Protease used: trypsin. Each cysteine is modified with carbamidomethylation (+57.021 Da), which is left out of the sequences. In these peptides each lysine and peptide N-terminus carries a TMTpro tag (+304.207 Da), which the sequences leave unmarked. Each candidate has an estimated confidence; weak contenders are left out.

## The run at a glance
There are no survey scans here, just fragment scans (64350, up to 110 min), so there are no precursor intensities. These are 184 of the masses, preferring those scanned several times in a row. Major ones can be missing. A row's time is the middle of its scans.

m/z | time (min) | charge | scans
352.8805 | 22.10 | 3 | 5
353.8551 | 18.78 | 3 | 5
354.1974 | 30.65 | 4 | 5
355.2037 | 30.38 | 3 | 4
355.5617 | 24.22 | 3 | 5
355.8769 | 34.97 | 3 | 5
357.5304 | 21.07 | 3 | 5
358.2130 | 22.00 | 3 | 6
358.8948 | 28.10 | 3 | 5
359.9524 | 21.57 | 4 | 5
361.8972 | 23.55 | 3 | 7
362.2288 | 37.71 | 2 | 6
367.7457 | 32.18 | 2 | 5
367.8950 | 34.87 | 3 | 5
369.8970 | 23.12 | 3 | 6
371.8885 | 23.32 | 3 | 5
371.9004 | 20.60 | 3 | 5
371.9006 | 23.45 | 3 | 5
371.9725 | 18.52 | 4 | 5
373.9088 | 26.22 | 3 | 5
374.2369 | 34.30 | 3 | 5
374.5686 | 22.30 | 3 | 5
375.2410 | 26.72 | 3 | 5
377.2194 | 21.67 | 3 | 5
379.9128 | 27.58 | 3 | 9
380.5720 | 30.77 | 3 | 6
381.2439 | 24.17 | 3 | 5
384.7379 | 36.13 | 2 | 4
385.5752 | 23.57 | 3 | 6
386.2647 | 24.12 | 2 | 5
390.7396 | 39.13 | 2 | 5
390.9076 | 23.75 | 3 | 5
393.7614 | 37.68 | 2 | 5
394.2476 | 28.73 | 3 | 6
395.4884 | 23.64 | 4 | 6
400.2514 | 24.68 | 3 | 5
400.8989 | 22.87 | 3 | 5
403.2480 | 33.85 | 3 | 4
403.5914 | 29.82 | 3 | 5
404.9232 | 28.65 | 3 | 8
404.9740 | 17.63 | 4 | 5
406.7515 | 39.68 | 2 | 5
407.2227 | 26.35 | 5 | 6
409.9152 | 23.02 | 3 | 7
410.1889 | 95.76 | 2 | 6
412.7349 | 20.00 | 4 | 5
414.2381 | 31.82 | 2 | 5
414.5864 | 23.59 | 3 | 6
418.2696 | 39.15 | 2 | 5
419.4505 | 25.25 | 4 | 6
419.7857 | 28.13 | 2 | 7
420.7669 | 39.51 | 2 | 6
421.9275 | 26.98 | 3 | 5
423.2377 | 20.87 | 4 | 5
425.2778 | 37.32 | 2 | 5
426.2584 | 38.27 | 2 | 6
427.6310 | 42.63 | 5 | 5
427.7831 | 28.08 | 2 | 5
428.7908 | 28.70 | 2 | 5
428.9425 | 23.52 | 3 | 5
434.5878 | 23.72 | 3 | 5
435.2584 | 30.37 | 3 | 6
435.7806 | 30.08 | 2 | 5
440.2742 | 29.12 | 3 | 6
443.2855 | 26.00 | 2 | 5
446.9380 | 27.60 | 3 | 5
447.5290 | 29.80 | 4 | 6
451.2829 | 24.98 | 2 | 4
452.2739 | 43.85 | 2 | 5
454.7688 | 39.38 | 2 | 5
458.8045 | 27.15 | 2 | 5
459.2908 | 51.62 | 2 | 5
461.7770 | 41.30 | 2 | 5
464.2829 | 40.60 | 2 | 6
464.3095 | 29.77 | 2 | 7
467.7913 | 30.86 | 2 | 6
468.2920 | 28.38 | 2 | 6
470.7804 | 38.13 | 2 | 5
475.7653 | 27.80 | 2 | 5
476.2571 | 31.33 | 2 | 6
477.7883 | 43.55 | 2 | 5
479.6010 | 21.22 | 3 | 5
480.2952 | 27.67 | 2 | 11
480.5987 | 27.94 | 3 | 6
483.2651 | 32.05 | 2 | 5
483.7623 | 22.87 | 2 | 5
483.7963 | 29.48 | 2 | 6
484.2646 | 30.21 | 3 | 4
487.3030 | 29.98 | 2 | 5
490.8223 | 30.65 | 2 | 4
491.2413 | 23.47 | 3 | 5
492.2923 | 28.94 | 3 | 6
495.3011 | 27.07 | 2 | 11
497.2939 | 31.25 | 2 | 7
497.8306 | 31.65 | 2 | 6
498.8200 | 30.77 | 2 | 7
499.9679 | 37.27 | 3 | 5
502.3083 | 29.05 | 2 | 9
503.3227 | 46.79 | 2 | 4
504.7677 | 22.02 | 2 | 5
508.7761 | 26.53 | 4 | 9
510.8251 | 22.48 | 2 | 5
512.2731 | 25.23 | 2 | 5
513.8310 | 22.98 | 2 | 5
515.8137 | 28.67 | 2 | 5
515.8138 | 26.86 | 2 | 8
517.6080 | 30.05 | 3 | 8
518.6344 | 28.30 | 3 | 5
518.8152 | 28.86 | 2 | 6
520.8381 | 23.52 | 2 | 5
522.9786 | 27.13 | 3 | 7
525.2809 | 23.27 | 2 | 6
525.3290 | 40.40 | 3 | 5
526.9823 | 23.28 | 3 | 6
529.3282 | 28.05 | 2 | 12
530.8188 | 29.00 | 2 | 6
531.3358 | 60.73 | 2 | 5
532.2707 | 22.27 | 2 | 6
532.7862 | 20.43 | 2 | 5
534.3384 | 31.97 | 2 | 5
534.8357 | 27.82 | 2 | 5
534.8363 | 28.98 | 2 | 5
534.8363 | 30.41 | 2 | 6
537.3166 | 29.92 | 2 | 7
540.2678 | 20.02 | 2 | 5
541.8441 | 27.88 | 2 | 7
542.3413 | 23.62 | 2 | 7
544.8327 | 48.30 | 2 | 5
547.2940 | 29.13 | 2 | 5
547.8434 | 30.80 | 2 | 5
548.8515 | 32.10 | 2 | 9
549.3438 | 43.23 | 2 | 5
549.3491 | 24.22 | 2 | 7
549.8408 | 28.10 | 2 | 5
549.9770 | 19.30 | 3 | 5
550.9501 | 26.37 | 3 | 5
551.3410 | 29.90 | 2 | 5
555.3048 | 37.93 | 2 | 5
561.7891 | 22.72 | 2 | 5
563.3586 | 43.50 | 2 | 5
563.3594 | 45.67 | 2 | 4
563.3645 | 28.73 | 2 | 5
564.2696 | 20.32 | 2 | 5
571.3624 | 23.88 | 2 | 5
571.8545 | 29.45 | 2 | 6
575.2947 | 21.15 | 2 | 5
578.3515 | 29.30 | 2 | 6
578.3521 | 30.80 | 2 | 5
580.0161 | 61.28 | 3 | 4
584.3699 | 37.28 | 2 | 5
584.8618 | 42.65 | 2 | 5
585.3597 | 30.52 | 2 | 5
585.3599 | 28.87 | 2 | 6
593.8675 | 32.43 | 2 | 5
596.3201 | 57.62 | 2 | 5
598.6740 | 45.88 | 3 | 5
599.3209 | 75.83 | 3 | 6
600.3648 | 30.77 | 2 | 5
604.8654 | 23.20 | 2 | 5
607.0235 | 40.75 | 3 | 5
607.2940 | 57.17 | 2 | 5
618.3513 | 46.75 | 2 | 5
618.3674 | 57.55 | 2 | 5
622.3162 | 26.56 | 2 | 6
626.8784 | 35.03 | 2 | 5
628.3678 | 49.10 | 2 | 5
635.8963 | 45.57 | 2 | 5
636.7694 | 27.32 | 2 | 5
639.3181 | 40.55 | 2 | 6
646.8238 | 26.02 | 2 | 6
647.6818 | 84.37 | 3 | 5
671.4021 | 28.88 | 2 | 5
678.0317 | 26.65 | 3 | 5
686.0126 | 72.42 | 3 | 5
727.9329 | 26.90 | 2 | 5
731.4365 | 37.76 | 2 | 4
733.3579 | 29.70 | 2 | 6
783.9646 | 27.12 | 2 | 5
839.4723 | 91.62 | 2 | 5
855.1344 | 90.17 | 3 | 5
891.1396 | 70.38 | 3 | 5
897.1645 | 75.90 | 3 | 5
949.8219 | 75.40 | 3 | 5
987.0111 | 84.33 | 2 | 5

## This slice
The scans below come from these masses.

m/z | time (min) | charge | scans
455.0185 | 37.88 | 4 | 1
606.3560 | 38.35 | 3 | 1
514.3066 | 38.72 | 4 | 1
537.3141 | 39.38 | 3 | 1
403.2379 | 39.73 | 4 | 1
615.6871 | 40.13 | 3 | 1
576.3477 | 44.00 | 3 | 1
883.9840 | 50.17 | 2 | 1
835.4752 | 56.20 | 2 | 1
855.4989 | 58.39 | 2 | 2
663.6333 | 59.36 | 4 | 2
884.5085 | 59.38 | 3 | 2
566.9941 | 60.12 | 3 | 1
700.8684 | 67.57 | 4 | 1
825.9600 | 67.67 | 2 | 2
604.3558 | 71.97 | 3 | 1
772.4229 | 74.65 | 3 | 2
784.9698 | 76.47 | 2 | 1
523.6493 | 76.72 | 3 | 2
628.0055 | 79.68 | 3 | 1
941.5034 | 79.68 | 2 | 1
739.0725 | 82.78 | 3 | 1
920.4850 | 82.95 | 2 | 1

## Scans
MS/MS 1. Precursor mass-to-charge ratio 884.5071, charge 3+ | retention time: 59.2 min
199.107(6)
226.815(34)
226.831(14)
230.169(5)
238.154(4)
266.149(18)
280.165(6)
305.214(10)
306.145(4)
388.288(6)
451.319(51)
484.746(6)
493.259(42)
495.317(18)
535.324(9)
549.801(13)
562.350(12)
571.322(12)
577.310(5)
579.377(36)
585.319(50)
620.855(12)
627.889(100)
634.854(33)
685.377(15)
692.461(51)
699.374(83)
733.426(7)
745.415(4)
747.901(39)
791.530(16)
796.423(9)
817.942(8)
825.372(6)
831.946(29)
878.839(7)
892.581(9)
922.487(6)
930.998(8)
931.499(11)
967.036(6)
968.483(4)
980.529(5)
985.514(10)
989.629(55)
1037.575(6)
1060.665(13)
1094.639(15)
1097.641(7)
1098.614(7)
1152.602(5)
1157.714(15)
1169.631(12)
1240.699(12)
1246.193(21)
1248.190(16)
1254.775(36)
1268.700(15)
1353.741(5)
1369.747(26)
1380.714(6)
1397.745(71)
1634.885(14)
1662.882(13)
Ions assigned: 199.107 -> int(PT) | 266.149 -> int(PPA) | 305.214 -> whole tag | 451.319 -> y1 | 484.746 -> b6-NH3²⁺ | 493.259 -> b6²⁺ | 495.317 -> y6²⁺ | 549.801 -> b7²⁺ | 562.350 -> y2-NH3 | 579.377 -> y2 | 585.319 -> b8²⁺ | 627.889 -> y9²⁺ | 634.854 -> b9²⁺ | 692.461 -> y3 | 699.374 -> b10²⁺ | 733.426 -> b4 | 747.901 -> b11²⁺ | 791.530 -> y4 | 796.423 -> b12²⁺ | 831.946 -> b13²⁺ | 878.839 -> prec-NH3³⁺ | 892.581 -> y5 | 922.487 -> b15-NH3²⁺ | 930.998 -> b15²⁺ | 931.499 -> b15²⁺+i | 968.483 -> b6-NH3 | 980.529 -> b16²⁺ | 985.514 -> b6 | 989.629 -> y6 | 1060.665 -> y7 | 1152.602 -> b8-NH3 | 1157.714 -> y8 | 1169.631 -> b8 | 1240.699 -> a9 | 1254.775 -> y9 | 1268.700 -> b9 | 1369.747 -> a10 | 1380.714 -> b10-NH3 | 1397.745 -> b10 | 1634.885 -> a13 | 1662.882 -> b13
Best candidate: TGNRHDLAVEPPAPTVLQK (0.99)

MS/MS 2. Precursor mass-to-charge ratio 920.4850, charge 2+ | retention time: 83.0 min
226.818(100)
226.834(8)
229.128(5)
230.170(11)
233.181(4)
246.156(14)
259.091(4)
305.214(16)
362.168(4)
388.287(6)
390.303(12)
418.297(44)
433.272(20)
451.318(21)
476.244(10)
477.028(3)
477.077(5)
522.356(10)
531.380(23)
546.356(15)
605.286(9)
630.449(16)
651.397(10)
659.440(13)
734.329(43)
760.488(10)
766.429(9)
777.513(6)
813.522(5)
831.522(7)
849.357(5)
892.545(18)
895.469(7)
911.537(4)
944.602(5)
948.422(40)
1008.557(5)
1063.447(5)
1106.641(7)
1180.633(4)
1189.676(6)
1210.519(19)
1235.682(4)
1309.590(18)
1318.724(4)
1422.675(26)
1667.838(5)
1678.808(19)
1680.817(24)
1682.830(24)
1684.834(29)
Ions assigned: 229.128 -> y2-NH3 | 246.156 -> y2 | 259.091 -> int(EE) | 305.214 -> whole tag | 362.168 -> int(VFD) | 390.303 -> a1 | 418.297 -> b1 | 476.244 -> y4 | 531.380 -> b2 | 605.286 -> y5 | 630.449 -> b3 | 734.329 -> y6 | 777.513 -> b4 | 849.357 -> y7 | 892.545 -> b5 | 948.422 -> y8 | 1063.447 -> y9 | 1106.641 -> b7 | 1210.519 -> y10 | 1235.682 -> b8 | 1309.590 -> y11 | 1422.675 -> y12
Best candidate: LIVFDVDEETEAR (0.99)
Probable second peptide in the scan: QLLTALEDEAK [z=2] - 451.318 -> y1 | 522.356 -> y2 | 546.356 -> b2 | 651.397 -> y3 | 659.440 -> b3 | 760.488 -> b4 | 766.429 -> y4 | 831.522 -> b5 | 895.469 -> y5 | 944.602 -> b6 | 1008.557 -> y6 | 1180.633 -> y8

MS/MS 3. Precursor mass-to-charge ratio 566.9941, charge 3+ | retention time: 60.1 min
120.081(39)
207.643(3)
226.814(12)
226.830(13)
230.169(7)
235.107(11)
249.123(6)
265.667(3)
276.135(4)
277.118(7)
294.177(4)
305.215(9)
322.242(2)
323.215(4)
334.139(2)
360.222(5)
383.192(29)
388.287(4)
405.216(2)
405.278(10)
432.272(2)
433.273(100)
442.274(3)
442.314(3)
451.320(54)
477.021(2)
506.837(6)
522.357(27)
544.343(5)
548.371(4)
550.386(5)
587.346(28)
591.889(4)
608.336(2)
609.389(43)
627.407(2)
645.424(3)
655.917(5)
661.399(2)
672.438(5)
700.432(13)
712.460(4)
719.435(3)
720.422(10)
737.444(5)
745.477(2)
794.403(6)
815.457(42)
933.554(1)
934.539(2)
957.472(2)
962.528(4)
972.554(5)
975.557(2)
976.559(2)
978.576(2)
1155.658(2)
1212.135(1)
Ions assigned: 120.081 -> immonium F | 276.135 -> int(FQ) | 305.215 -> whole tag | 360.222 -> y4-H2O²⁺ | 383.192 -> int(PGLD) | 405.278 -> a1 | 433.273 -> b1 | 451.320 -> y1 | 522.357 -> y2 | 587.346 -> b3 | 609.389 -> y3 | 672.438 -> a4 | 700.432 -> b4 | 719.435 -> y4-H2O | 720.422 -> y4-NH3 | 737.444 -> y4 | 815.457 -> b5 | 962.528 -> b6
Best candidate: QPGLDFQSAK (0.99)
Probable second peptide in the scan: TMAADYVPPK [z=3] - 548.371 -> y2 | 608.336 -> b3 | 645.424 -> y3 | 794.403 -> b5 | 957.472 -> b6

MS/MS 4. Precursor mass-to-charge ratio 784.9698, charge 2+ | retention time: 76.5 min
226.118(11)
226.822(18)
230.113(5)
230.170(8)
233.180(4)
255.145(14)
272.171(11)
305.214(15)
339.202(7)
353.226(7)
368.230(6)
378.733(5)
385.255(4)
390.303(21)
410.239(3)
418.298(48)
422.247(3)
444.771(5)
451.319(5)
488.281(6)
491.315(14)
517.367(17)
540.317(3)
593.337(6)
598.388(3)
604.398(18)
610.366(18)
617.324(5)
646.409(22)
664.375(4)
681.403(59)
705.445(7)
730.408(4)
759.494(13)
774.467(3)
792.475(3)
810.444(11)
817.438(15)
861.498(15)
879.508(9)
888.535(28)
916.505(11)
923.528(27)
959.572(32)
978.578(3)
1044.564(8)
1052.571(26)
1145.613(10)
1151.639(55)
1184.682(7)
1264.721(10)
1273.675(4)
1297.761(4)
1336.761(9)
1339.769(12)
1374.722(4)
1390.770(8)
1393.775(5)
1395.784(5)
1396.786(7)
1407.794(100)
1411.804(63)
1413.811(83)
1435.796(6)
Ions assigned: 226.118 -> int(PQ) | 255.145 -> y2-NH3 | 272.171 -> y2 | 305.214 -> whole tag | 339.202 -> int(PQL) | 368.230 -> y3-NH3 | 385.255 -> y3 | 390.303 -> a1 | 410.239 -> int(APQL) | 418.298 -> b1 | 517.367 -> b2 | 593.337 -> y5-NH3 | 610.366 -> y5 | 646.409 -> b3 | 664.375 -> y6-NH3 | 681.403 -> y6 | 759.494 -> b4 | 810.444 -> y7 | 888.535 -> b5 | 923.528 -> y8 | 959.572 -> b6 | 1052.571 -> y9 | 1151.639 -> y10 | 1184.682 -> b8 | 1297.761 -> b9
Best candidate: IVELEAPQLPR (0.99)
Probable second peptide in the scan: SVITSSVTQTQVSLELAER [z=3] - 488.281 -> y4 | 491.315 -> b2 | 604.398 -> b3 | 617.324 -> y5 | 705.445 -> b4 | 730.408 -> y6 | 792.475 -> b5 | 817.438 -> y7 | 879.508 -> b6 | 916.505 -> y8 | 978.578 -> b7 | 1044.564 -> y9 | 1145.613 -> y10 | 1273.675 -> y11 | 1374.722 -> y12

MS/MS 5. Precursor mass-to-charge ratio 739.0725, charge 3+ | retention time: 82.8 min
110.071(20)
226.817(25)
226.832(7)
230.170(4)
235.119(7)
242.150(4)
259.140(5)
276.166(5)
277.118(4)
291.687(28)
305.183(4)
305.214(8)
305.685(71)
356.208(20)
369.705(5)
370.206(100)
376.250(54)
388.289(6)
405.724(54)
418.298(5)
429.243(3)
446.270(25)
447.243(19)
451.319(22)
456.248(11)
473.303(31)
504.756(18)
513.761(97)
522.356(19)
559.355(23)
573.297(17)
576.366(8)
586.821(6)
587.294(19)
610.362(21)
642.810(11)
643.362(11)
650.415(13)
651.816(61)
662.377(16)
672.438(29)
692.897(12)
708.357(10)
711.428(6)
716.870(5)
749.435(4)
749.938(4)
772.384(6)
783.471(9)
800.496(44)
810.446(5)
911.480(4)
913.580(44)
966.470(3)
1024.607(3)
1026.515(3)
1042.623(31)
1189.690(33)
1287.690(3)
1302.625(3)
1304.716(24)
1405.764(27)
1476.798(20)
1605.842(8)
Ions assigned: 110.071 -> immonium H | 235.119 -> int(PH) | 242.150 -> int(IQ) | 259.140 -> y2-NH3 | 276.166 -> y2 | 277.118 -> int(FE) | 305.214 -> whole tag | 305.685 -> b3²⁺ | 370.206 -> b4²⁺ | 376.250 -> b1 | 405.724 -> b5²⁺ | 429.243 -> y4-NH3 | 446.270 -> y4 | 447.243 -> b6-H2O²⁺ | 456.248 -> b6²⁺ | 473.303 -> b2 | 504.756 -> b7-H2O²⁺ | 513.761 -> b7²⁺ | 559.355 -> y5 | 587.294 -> b8²⁺ | 610.362 -> b3 | 642.810 -> b9-H2O²⁺ | 651.816 -> b9²⁺ | 672.438 -> y6 | 708.357 -> b10²⁺ | 772.384 -> b11²⁺ | 783.471 -> y7-NH3 | 800.496 -> y7 | 810.446 -> b5 | 911.480 -> b6 | 913.580 -> y8 | 1024.607 -> y9-H2O | 1026.515 -> b7 | 1042.623 -> y9 | 1189.690 -> y10 | 1287.690 -> y11-NH3 | 1302.625 -> b9 | 1304.716 -> y11 | 1405.764 -> y12 | 1476.798 -> y13 | 1605.842 -> y14
Best candidate: APHEATDFEIQLLGITR (0.99)

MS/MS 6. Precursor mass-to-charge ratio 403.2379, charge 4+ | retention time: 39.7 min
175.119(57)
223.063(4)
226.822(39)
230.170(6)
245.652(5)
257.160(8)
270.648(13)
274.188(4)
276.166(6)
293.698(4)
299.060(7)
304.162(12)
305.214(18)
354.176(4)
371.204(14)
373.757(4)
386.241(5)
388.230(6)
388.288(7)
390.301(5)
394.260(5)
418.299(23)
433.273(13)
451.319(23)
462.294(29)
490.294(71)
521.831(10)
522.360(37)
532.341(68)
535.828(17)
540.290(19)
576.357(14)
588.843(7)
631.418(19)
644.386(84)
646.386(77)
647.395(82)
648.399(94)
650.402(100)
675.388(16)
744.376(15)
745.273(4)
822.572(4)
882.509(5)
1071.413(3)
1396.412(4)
Ions assigned: 175.119 -> y1 | 270.648 -> y4²⁺ | 304.162 -> y2 | 305.214 -> whole tag | 462.294 -> b3²⁺ | 535.828 -> b4²⁺ | 540.290 -> y4 | 588.843 -> y7²⁺ | 744.376 -> y6
Best candidate: EKGFHVER (0.99)

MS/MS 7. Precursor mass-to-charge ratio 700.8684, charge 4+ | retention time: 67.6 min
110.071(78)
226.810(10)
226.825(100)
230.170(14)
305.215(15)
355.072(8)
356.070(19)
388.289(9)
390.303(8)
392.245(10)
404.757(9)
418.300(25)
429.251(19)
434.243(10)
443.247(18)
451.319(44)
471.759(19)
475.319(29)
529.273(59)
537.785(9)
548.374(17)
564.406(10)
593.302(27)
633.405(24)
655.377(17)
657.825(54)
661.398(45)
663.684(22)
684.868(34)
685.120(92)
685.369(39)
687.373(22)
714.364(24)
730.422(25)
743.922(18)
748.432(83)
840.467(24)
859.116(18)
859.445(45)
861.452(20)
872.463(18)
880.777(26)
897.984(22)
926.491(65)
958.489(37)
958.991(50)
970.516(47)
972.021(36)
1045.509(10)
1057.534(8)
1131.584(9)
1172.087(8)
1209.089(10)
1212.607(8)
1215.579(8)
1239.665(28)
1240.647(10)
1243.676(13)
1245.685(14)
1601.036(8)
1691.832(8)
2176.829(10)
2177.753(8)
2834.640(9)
Ions assigned: 110.071 -> immonium H | 305.215 -> whole tag | 390.303 -> a1 | 418.300 -> b1 | 434.243 -> b5-H2O²⁺ | 443.247 -> b5²⁺ | 451.319 -> y1 | 471.759 -> b6²⁺ | 475.319 -> b2 | 529.273 -> b7²⁺ | 564.406 -> y2 | 593.302 -> b8²⁺ | 633.405 -> a3 | 655.377 -> y8-CH4SO²⁺ | 657.825 -> b9²⁺ | 661.398 -> b3 | 684.868 -> prec-CH4SO⁴⁺ | 685.120 -> prec-CH4SO⁴⁺+i | 685.369 -> prec-CH4SO⁴⁺+2i | 687.373 -> y8²⁺ | 714.364 -> b10²⁺ | 730.422 -> b4-H2O | 743.922 -> y9²⁺ | 748.432 -> b4 | 840.467 -> y4 | 872.463 -> y11²⁺ | 926.491 -> y13-CH4SO²⁺ | 958.489 -> y13²⁺ | 958.991 -> y13²⁺+i | 1045.509 -> b15²⁺ | 1057.534 -> b7
Best candidate: LGWSHGDQEIFTREEM[+15.9949]IK (0.99)

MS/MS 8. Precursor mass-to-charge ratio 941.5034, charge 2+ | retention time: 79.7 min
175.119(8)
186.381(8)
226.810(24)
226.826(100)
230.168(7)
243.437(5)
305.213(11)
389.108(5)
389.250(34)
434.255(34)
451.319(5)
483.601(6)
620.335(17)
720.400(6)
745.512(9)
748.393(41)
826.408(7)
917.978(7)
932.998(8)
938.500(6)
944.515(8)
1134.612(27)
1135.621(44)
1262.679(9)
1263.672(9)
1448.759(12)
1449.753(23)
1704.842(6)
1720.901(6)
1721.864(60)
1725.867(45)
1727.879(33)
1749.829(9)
Ions assigned: 175.119 -> y1 | 305.213 -> whole tag | 389.250 -> y3 | 434.255 -> b1 | 620.335 -> b2 | 720.400 -> a3 | 748.393 -> b3 | 932.998 -> prec-NH3²⁺ | 938.500 -> y8 | 944.515 -> b5 | 1134.612 -> y10 | 1262.679 -> y11 | 1263.672 -> y11+i | 1448.759 -> y12
Best candidate: EWQPVLTYGDLTR (0.99)

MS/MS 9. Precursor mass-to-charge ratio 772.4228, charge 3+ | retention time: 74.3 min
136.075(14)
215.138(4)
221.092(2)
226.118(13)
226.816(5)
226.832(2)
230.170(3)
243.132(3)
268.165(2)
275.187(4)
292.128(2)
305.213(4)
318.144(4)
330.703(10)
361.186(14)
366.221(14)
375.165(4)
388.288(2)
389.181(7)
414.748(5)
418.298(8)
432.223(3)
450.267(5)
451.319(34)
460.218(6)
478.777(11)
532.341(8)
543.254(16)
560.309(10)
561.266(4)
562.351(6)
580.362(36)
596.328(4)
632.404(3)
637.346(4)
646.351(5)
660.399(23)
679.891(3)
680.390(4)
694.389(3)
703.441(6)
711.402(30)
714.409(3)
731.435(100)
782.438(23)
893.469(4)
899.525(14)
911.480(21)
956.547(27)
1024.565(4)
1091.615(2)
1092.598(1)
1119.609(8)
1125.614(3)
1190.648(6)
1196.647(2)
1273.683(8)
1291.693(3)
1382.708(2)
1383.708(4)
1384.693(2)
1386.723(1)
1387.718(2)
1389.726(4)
Ions assigned: 136.075 -> immonium Y | 215.138 -> int(TI) | 221.092 -> int(GY) | 226.118 -> int(PAG) | 243.132 -> int(IE) | 292.128 -> int(AGY) | 305.213 -> whole tag | 389.181 -> int(PAGY) | 418.298 -> b1 | 451.319 -> y1 | 460.218 -> int(PAGYA) | 532.341 -> b2 | 561.266 -> int(PAGYAT) | 562.351 -> y2-H2O | 580.362 -> y2 | 632.404 -> a3 | 660.399 -> b3 | 703.441 -> a4 | 711.402 -> y3 | 714.409 -> b4-NH3 | 731.435 -> b4 | 782.438 -> y4 | 893.469 -> y5-H2O | 899.525 -> b6 | 911.480 -> y5 | 956.547 -> b7 | 1024.565 -> y6 | 1091.615 -> a8 | 1119.609 -> b8 | 1125.614 -> y7 | 1190.648 -> b9 | 1196.647 -> y8 | 1273.683 -> b10-H2O | 1291.693 -> b10
Best candidate: LNQAPAGYATIEAMEK (0.99)

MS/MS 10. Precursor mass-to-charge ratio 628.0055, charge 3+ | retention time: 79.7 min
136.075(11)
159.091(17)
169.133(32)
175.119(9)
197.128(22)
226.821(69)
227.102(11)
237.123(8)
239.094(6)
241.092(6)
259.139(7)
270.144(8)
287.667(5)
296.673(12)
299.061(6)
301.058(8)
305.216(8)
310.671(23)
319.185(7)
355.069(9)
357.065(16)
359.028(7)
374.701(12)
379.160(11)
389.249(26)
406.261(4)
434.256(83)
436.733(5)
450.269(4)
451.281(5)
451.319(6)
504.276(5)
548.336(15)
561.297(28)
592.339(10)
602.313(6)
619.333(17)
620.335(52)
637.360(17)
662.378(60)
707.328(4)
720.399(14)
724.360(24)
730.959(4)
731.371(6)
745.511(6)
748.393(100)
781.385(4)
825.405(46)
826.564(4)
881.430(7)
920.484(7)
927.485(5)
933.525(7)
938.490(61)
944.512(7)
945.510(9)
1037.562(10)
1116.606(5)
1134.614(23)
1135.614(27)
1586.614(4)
Same neutral mass as scan 8, in a different charge state and at about the same time. The peaks in common include that scan's b1, b2, b3, b5, y1, y3, y8 and y10.
Ions assigned: 136.075 -> immonium Y | 159.091 -> immonium W | 169.133 -> int(PV-CO) | 175.119 -> y1 | 197.128 -> int(PV) | 259.139 -> y2-NH3 | 389.249 -> y3 | 406.261 -> a1 | 434.256 -> b1 | 504.276 -> y4 | 561.297 -> y5 | 592.339 -> a2 | 620.335 -> b2 | 707.328 -> y6-NH3 | 720.399 -> a3 | 724.360 -> y6 | 731.371 -> b3-NH3 | 748.393 -> b3 | 825.405 -> y7 | 920.484 -> y8-H2O | 927.485 -> b5-NH3 | 938.490 -> y8 | 944.512 -> b5 | 945.510 -> b5+i | 1037.562 -> y9 | 1116.606 -> y10-H2O | 1134.614 -> y10 | 1135.614 -> y10+i
Best candidate: EWQPVLTYGDLTR (0.99)

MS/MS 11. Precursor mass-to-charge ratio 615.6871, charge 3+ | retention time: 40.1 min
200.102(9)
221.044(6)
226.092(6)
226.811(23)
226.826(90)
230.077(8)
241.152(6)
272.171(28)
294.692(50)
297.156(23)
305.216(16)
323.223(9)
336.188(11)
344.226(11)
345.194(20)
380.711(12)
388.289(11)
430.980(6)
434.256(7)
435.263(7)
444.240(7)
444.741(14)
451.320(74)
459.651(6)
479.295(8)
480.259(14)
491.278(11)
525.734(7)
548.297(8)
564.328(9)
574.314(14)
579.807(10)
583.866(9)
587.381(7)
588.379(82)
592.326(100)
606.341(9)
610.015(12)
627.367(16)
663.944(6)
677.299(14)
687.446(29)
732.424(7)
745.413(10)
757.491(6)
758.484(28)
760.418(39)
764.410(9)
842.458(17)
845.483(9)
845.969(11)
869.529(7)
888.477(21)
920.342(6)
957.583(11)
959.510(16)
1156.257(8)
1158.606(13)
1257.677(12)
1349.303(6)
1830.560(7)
Ions assigned: 200.102 -> int(AQ) | 294.692 -> y2²⁺ | 297.156 -> int(PAQ) | 305.216 -> whole tag | 344.226 -> y3²⁺ | 435.263 -> y5-NH3²⁺ | 451.320 -> y1 | 479.295 -> y6²⁺ | 491.278 -> b2 | 564.328 -> a3 | 574.314 -> b3-H2O | 588.379 -> y2 | 592.326 -> b3 | 610.015 -> prec-NH3³⁺ | 627.367 -> y9²⁺ | 687.446 -> y3 | 732.424 -> a5 | 758.484 -> y4 | 760.418 -> b5 | 888.477 -> b6 | 957.583 -> y6 | 959.510 -> b7 | 1158.606 -> b9 | 1257.677 -> b10
Best candidate: S[+27.9949]ATPAQAQAVHK (0.85) or anything else (0.15)

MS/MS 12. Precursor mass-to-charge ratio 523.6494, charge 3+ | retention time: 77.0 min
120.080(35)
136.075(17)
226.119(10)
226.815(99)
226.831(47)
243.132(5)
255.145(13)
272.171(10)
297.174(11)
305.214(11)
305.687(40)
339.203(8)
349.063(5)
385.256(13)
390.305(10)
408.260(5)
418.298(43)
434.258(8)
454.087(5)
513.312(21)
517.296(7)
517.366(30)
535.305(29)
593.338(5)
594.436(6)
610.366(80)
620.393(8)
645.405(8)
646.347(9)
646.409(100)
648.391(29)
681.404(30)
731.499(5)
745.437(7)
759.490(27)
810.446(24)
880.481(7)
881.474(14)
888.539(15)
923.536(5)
The same neutral mass as scan 4, at another charge. The peaks in common include that scan's b4, b5, y2, y3, y5, y6, y7 and y8.
Ions assigned: 226.119 -> int(PQ) | 243.132 -> int(EL) | 255.145 -> y2-NH3 | 272.171 -> y2 | 297.174 -> y5-NH3²⁺ | 305.214 -> whole tag | 305.687 -> y5²⁺ | 339.203 -> int(PQL) | 385.256 -> y3 | 390.305 -> a1 | 418.298 -> b1 | 513.312 -> y4 | 517.366 -> b2 | 593.338 -> y5-NH3 | 610.366 -> y5 | 646.409 -> b3 | 681.404 -> y6 | 731.499 -> a4 | 759.490 -> b4 | 810.446 -> y7 | 888.539 -> b5 | 923.536 -> y8
Best candidate: IVELEAPQLPR (0.99)

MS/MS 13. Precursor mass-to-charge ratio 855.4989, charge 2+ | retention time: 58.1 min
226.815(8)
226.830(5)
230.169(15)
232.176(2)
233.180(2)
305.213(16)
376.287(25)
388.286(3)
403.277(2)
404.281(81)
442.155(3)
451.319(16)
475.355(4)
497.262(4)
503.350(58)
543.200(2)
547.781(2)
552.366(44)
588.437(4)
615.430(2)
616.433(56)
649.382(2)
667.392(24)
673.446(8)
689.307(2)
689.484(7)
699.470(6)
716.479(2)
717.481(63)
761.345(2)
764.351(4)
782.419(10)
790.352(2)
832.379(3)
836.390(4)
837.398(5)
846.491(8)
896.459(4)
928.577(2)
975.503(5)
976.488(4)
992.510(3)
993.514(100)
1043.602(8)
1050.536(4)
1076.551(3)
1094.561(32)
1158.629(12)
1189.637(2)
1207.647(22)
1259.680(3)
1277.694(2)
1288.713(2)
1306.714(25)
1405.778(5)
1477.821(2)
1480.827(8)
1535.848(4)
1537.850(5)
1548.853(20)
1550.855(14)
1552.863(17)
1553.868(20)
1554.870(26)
Ions assigned: 305.213 -> whole tag | 376.287 -> a1 | 404.281 -> b1 | 442.155 -> int(PNDD) | 451.319 -> y1 | 475.355 -> a2 | 497.262 -> y6²⁺ | 503.350 -> b2 | 543.200 -> int(PNDDT) | 547.781 -> y7²⁺ | 552.366 -> y2 | 588.437 -> a3 | 616.433 -> b3 | 649.382 -> y3-H2O | 667.392 -> y3 | 689.484 -> a4 | 699.470 -> b4-H2O | 717.481 -> b4 | 782.419 -> y4 | 846.491 -> prec-H2O²⁺ | 896.459 -> y5 | 928.577 -> b6 | 975.503 -> y6-H2O | 976.488 -> y6-NH3 | 993.514 -> y6 | 1043.602 -> b7 | 1076.551 -> y7-H2O | 1094.561 -> y7 | 1158.629 -> b8 | 1189.637 -> y8-H2O | 1207.647 -> y8 | 1259.680 -> b9 | 1288.713 -> y9-H2O | 1306.714 -> y9
Best candidate: VVLTPNDDTK (0.99)

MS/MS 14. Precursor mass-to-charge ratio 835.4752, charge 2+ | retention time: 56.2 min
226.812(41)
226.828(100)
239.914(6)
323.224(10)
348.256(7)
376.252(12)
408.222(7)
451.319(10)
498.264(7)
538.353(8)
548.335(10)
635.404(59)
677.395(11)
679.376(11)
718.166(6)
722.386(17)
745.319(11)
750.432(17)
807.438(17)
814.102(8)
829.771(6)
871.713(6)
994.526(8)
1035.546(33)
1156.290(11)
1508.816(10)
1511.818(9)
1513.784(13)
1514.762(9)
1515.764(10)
Ions assigned: 348.256 -> a1 | 376.252 -> b1 | 451.319 -> y1 | 538.353 -> y2 | 548.335 -> b3 | 635.404 -> y3 | 679.376 -> b4 | 750.432 -> y4 | 807.438 -> b5 | 1035.546 -> b7
Best candidate: ATAMQIDPSK (0.99)

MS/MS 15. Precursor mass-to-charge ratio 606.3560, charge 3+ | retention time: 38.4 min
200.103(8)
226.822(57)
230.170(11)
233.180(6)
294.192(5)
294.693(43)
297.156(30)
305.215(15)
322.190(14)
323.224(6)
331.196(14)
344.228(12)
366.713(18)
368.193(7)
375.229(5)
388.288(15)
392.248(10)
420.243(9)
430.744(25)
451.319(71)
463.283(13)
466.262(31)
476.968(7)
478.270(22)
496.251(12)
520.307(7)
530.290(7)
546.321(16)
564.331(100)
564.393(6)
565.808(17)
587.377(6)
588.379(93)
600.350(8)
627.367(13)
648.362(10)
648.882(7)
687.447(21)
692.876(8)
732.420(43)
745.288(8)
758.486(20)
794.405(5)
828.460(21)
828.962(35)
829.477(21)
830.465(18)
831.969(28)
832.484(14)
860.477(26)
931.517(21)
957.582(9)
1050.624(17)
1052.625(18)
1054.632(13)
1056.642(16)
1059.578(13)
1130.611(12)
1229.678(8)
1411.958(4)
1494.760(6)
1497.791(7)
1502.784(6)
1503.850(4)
Relative to scan 11, the neutral mass is about 27.99 Da lighter. Shared peaks include scan 11's y1, y2, y2²⁺, y3, y3²⁺, y4, y6 and y9²⁺. Shifted by that mass: that scan's b2 to 463.283, b3 to 564.331, b5 to 732.420, b6 to 860.477, b7 to 931.517.
Ions assigned: 200.103 -> int(AQ) | 294.693 -> y2²⁺ | 297.156 -> int(PAQ) | 305.215 -> whole tag | 344.228 -> y3²⁺ | 368.193 -> int(PAQA) | 392.248 -> b1 | 451.319 -> y1 | 463.283 -> b2 | 496.251 -> int(PAQAQ) | 546.321 -> b3-H2O | 564.331 -> b3 | 588.379 -> y2 | 600.350 -> prec-H2O³⁺ | 627.367 -> y9²⁺ | 687.447 -> y3 | 732.420 -> b5 | 758.486 -> y4 | 832.484 -> a6 | 860.477 -> b6 | 931.517 -> b7 | 957.582 -> y6 | 1059.578 -> b8 | 1130.611 -> b9 | 1229.678 -> b10
Best candidate: SATPAQAQAVHK (0.99)

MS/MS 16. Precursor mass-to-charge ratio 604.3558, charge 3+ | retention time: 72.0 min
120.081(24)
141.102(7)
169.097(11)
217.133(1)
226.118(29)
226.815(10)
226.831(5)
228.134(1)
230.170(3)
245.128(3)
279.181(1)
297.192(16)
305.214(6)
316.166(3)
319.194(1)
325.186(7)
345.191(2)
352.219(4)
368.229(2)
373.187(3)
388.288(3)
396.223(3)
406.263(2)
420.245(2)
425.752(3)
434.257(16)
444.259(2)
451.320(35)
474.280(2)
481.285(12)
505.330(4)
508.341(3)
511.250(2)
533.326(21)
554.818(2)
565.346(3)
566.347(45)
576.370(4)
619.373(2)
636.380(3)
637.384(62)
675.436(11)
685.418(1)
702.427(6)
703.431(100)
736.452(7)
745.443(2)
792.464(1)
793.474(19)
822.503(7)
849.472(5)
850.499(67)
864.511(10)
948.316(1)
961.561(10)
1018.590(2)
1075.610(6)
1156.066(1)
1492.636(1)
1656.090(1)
Ions assigned: 120.081 -> immonium F | 141.102 -> int(PA-CO) | 169.097 -> int(PA) | 217.133 -> int(FP-CO) | 226.118 -> int(PAG) | 228.134 -> int(AGV) | 245.128 -> int(FP) | 305.214 -> whole tag | 316.166 -> int(FPA) | 319.194 -> y3²⁺ | 325.186 -> int(PAGV) | 373.187 -> int(FPAG) | 396.223 -> int(PAGVA) | 406.263 -> a1 | 434.257 -> b1 | 451.320 -> y1 | 481.285 -> y7²⁺ | 505.330 -> a2 | 511.250 -> int(PAGVAD) | 533.326 -> b2 | 554.818 -> y8²⁺ | 566.347 -> y2 | 576.370 -> a3 | 619.373 -> y3-H2O | 637.384 -> y3 | 675.436 -> a4 | 685.418 -> b4-H2O | 703.431 -> b4 | 736.452 -> y4 | 793.474 -> y5 | 822.503 -> a5 | 850.499 -> b5 | 864.511 -> y6 | 961.561 -> y7 | 1018.590 -> b7 | 1075.610 -> b8
Best candidate: EVAVFPAGVADK (0.99)

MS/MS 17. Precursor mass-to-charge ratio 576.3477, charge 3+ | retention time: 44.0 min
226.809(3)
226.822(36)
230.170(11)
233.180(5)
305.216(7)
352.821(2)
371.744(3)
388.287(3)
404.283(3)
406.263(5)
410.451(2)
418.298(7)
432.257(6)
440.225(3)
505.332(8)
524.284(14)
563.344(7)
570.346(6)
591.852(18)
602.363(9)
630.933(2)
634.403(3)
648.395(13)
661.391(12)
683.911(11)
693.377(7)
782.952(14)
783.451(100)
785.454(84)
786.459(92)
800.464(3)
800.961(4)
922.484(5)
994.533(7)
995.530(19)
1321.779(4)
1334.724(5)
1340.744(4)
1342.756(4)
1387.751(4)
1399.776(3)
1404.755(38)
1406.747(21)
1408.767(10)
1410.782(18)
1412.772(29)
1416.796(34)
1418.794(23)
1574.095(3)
Ions assigned: 305.216 -> whole tag | 406.263 -> b1 | 432.257 -> y4 | 563.344 -> b5²⁺ | 570.346 -> prec-H2O³⁺ | 591.852 -> b6²⁺ | 602.363 -> y6 | 648.395 -> b7²⁺ | 661.391 -> y10²⁺ | 683.911 -> b8²⁺ | 693.377 -> b4 | 1321.779 -> y10
Best candidate: TSAEKGIASVR (0.90)

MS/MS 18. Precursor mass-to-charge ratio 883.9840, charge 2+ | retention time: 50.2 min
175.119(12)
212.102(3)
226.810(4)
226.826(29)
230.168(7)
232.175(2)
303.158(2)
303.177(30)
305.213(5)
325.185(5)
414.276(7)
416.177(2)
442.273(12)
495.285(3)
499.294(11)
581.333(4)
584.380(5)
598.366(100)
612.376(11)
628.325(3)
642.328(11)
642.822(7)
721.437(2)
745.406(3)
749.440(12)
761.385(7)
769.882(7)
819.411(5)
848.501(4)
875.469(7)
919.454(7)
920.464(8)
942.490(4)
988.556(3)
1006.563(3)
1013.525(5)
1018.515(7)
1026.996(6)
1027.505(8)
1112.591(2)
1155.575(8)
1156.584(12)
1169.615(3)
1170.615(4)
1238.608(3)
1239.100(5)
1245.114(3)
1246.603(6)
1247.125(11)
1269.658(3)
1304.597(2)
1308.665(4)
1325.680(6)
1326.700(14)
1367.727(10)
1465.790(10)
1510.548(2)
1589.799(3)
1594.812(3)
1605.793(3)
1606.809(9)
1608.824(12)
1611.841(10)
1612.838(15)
Ions assigned: 175.119 -> y1 | 303.177 -> y3 | 305.213 -> whole tag | 414.276 -> a1 | 442.273 -> b1 | 499.294 -> b2 | 584.380 -> a3 | 612.376 -> b3 | 721.437 -> a4 | 749.440 -> b4 | 761.385 -> y7 | 848.501 -> b5 | 875.469 -> prec-NH3²⁺ | 919.454 -> y9 | 988.556 -> b7-H2O | 1006.563 -> b7 | 1018.515 -> y10 | 1155.575 -> y11 | 1308.665 -> y13-NH3 | 1325.680 -> y13
Best candidate: HGIHVGTPVFDGAR (0.99)

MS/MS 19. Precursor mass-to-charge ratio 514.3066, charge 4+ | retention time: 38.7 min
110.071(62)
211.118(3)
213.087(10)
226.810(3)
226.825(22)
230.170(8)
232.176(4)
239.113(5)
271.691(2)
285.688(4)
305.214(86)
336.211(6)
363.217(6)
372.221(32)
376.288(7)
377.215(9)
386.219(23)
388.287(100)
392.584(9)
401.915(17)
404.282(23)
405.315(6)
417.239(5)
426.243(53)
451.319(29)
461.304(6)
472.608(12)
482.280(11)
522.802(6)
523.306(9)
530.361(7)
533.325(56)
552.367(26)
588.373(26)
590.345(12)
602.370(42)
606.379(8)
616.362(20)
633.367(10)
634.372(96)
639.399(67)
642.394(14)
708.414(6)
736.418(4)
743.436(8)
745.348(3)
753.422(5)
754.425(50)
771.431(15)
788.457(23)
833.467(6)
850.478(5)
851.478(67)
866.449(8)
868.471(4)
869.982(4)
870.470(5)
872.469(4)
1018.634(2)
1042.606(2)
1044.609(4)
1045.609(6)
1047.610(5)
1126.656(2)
Ions assigned: 110.071 -> immonium H | 211.118 -> int(TH-CO) | 213.087 -> int(PN[+0.9840]) | 239.113 -> int(TH) | 305.214 -> whole tag | 376.288 -> a1 | 377.215 -> b4-H2O²⁺ | 386.219 -> b4²⁺ | 401.915 -> b5³⁺ | 404.282 -> b1 | 417.239 -> y5-H2O²⁺ | 426.243 -> y5²⁺ | 451.319 -> y1 | 472.608 -> b7³⁺ | 530.361 -> int(KP) | 533.325 -> b2 | 552.367 -> y2 | 602.370 -> b5²⁺ | 606.379 -> a3 | 616.362 -> b3-H2O | 634.372 -> b3 | 639.399 -> y3 | 642.394 -> y6²⁺ | 708.414 -> b7²⁺ | 736.418 -> y4-H2O | 743.436 -> a4 | 753.422 -> b4-H2O | 754.425 -> y4 | 771.431 -> b4 | 833.467 -> y5-H2O | 851.478 -> y5
Best candidate: VETHKPN[+0.9840]STK (0.99)

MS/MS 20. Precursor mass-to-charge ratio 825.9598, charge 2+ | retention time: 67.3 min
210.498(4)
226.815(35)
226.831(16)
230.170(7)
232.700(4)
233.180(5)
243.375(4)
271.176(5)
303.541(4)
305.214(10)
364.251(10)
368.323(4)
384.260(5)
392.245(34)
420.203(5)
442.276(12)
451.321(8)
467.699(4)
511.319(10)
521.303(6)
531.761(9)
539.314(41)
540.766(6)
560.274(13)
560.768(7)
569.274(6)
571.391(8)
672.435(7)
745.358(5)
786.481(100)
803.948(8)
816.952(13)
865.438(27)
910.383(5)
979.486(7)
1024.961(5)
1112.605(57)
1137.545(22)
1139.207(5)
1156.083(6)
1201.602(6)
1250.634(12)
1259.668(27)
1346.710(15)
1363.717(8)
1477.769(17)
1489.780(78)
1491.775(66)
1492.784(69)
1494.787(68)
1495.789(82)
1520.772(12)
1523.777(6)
Ions assigned: 271.176 -> y2-NH3 | 305.214 -> whole tag | 364.251 -> a1 | 384.260 -> y3-NH3 | 392.245 -> b1 | 511.319 -> a2 | 521.303 -> b2-H2O | 539.314 -> b2 | 571.391 -> y5 | 672.435 -> y6 | 786.481 -> y7 | 816.952 -> prec-H2O²⁺ | 865.438 -> b5 | 979.486 -> b6 | 1112.605 -> y10 | 1137.545 -> b8 | 1250.634 -> b9 | 1259.668 -> y11 | 1363.717 -> b10
Best candidate: SFPNDNTGIILR (0.99)

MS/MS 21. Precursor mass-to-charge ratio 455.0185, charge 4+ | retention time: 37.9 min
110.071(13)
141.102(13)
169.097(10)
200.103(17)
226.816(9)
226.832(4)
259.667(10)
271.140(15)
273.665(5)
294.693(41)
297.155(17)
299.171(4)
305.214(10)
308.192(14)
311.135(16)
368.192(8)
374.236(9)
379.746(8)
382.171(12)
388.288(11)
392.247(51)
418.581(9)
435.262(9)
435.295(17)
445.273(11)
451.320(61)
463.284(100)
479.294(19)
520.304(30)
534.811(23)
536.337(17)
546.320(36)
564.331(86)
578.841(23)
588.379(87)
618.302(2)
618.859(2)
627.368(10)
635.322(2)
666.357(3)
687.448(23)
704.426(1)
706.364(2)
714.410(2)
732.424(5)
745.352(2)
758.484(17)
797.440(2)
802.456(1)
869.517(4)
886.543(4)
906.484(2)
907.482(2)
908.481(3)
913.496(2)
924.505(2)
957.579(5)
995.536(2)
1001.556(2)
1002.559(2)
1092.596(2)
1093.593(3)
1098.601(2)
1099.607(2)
The same neutral mass as scan 15, in a different charge state and at about the same time. Shared peaks include scan 15's b5, y1, y2, y2²⁺, y3, y4, y6 and y9²⁺.
Ions assigned: 110.071 -> immonium H | 141.102 -> int(PA-CO) | 169.097 -> int(PA) | 200.103 -> int(AQ) | 271.140 -> int(AQA) | 294.693 -> y2²⁺ | 297.155 -> int(PAQ) | 299.171 -> int(QAV) | 305.214 -> whole tag | 368.192 -> int(PAQA) | 379.746 -> y4²⁺ | 392.247 -> b1 | 418.581 -> y9³⁺ | 435.262 -> y5-NH3²⁺ | 445.273 -> b2-H2O | 451.320 -> y1 | 463.284 -> b2 | 479.294 -> y6²⁺ | 534.811 -> y7-NH3²⁺ | 536.337 -> a3 | 546.320 -> b3-H2O | 564.331 -> b3 | 578.841 -> y8²⁺ | 588.379 -> y2 | 618.859 -> y9-NH3²⁺ | 627.368 -> y9²⁺ | 687.448 -> y3 | 704.426 -> a5 | 714.410 -> b5-H2O | 732.424 -> b5 | 758.484 -> y4 | 869.517 -> y5-NH3 | 886.543 -> y5 | 957.579 -> y6
Best candidate: SATPAQAQAVHK (0.99)

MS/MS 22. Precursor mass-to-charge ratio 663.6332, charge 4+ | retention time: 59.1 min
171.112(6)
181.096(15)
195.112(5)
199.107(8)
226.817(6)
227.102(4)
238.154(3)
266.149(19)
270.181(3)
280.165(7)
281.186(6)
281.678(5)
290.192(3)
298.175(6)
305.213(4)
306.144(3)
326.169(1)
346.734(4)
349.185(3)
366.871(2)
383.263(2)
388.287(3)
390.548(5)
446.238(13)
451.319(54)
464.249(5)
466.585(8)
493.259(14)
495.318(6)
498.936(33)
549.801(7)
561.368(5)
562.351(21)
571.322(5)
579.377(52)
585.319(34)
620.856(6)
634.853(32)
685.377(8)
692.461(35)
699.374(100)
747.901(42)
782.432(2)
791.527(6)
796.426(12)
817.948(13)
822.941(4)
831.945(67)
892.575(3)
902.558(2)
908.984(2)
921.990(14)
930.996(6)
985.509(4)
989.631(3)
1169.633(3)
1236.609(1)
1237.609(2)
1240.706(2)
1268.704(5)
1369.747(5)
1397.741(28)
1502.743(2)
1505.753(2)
The same neutral mass as scan 1, at another charge and at about the same time. Shared peaks include scan 1's b15²⁺, y1, y2, y3, y4, y5, y6 and y6²⁺.
Ions assigned: 171.112 -> int(AV) | 181.096 -> int(PT-H2O) | 195.112 -> int(PP) | 199.107 -> int(PT) | 227.102 -> int(EP) | 266.149 -> int(PPA) | 280.165 -> int(PTV-H2O) | 281.678 -> y2-NH3²⁺ | 290.192 -> y2²⁺ | 298.175 -> int(PTV) | 305.213 -> whole tag | 326.169 -> int(VEP) | 346.734 -> y3²⁺ | 366.871 -> b7³⁺ | 390.548 -> b8³⁺ | 451.319 -> y1 | 464.249 -> int(PPAPT) | 466.585 -> b10³⁺ | 493.259 -> b6²⁺ | 495.318 -> y6²⁺ | 498.936 -> b11³⁺ | 549.801 -> b7²⁺ | 561.368 -> y2-H2O | 562.351 -> y2-NH3 | 579.377 -> y2 | 585.319 -> b8²⁺ | 634.853 -> b9²⁺ | 692.461 -> y3 | 699.374 -> b10²⁺ | 747.901 -> b11²⁺ | 791.527 -> y4 | 796.426 -> b12²⁺ | 822.941 -> b13-H2O²⁺ | 831.945 -> b13²⁺ | 892.575 -> y5 | 921.990 -> b15-H2O²⁺ | 930.996 -> b15²⁺ | 985.509 -> b6 | 989.631 -> y6 | 1169.633 -> b8 | 1240.706 -> a9 | 1268.704 -> b9 | 1369.747 -> a10 | 1397.741 -> b10
Best candidate: TGNRHDLAVEPPAPTVLQK (0.99)

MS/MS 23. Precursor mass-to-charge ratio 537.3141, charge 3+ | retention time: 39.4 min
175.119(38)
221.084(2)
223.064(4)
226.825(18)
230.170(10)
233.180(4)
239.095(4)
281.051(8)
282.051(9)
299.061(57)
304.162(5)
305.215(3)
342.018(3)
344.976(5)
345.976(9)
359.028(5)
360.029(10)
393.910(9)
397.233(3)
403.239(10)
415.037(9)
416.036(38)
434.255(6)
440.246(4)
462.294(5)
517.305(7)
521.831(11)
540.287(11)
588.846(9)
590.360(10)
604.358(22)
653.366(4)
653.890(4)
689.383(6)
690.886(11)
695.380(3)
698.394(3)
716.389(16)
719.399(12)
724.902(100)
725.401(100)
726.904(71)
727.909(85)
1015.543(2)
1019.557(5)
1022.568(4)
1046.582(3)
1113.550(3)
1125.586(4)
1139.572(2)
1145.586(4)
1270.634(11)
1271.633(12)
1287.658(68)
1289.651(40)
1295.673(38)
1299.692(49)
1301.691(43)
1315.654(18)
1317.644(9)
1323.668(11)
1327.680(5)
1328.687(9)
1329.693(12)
The same neutral mass as scan 6, at another charge and at about the same time. The peaks in common include scan 6's b3²⁺, y1, y2, y4 and y7²⁺.
Ions assigned: 175.119 -> y1 | 304.162 -> y2 | 305.215 -> whole tag | 434.255 -> b1 | 462.294 -> b3²⁺ | 540.287 -> y4 | 588.846 -> y7²⁺ | 604.358 -> b5²⁺ | 653.890 -> b6²⁺
Best candidate: EKGFHVER (0.90)

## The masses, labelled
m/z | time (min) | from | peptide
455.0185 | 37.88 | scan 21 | SATPAQAQAVHK
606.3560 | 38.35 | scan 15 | SATPAQAQAVHK
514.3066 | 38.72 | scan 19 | VETHKPN[+0.9840]STK
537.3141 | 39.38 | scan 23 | EKGFHVER
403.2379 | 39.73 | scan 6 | EKGFHVER
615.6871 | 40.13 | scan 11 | S[+27.9949]ATPAQAQAVHK
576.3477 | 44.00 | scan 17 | TSAEKGIASVR
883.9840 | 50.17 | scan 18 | HGIHVGTPVFDGAR
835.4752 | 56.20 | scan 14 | ATAMQIDPSK
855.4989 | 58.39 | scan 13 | VVLTPNDDTK
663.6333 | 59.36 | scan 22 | TGNRHDLAVEPPAPTVLQK
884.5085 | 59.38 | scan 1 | TGNRHDLAVEPPAPTVLQK
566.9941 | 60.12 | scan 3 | QPGLDFQSAK
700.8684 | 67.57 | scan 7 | LGWSHGDQEIFTREEM[+15.9949]IK
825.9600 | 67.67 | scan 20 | SFPNDNTGIILR
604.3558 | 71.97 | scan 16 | EVAVFPAGVADK
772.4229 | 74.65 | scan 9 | LNQAPAGYATIEAMEK
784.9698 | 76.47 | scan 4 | IVELEAPQLPR
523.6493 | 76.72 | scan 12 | IVELEAPQLPR
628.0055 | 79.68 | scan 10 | EWQPVLTYGDLTR
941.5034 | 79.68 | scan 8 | EWQPVLTYGDLTR
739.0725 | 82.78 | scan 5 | APHEATDFEIQLLGITR
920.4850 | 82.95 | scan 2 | LIVFDVDEETEAR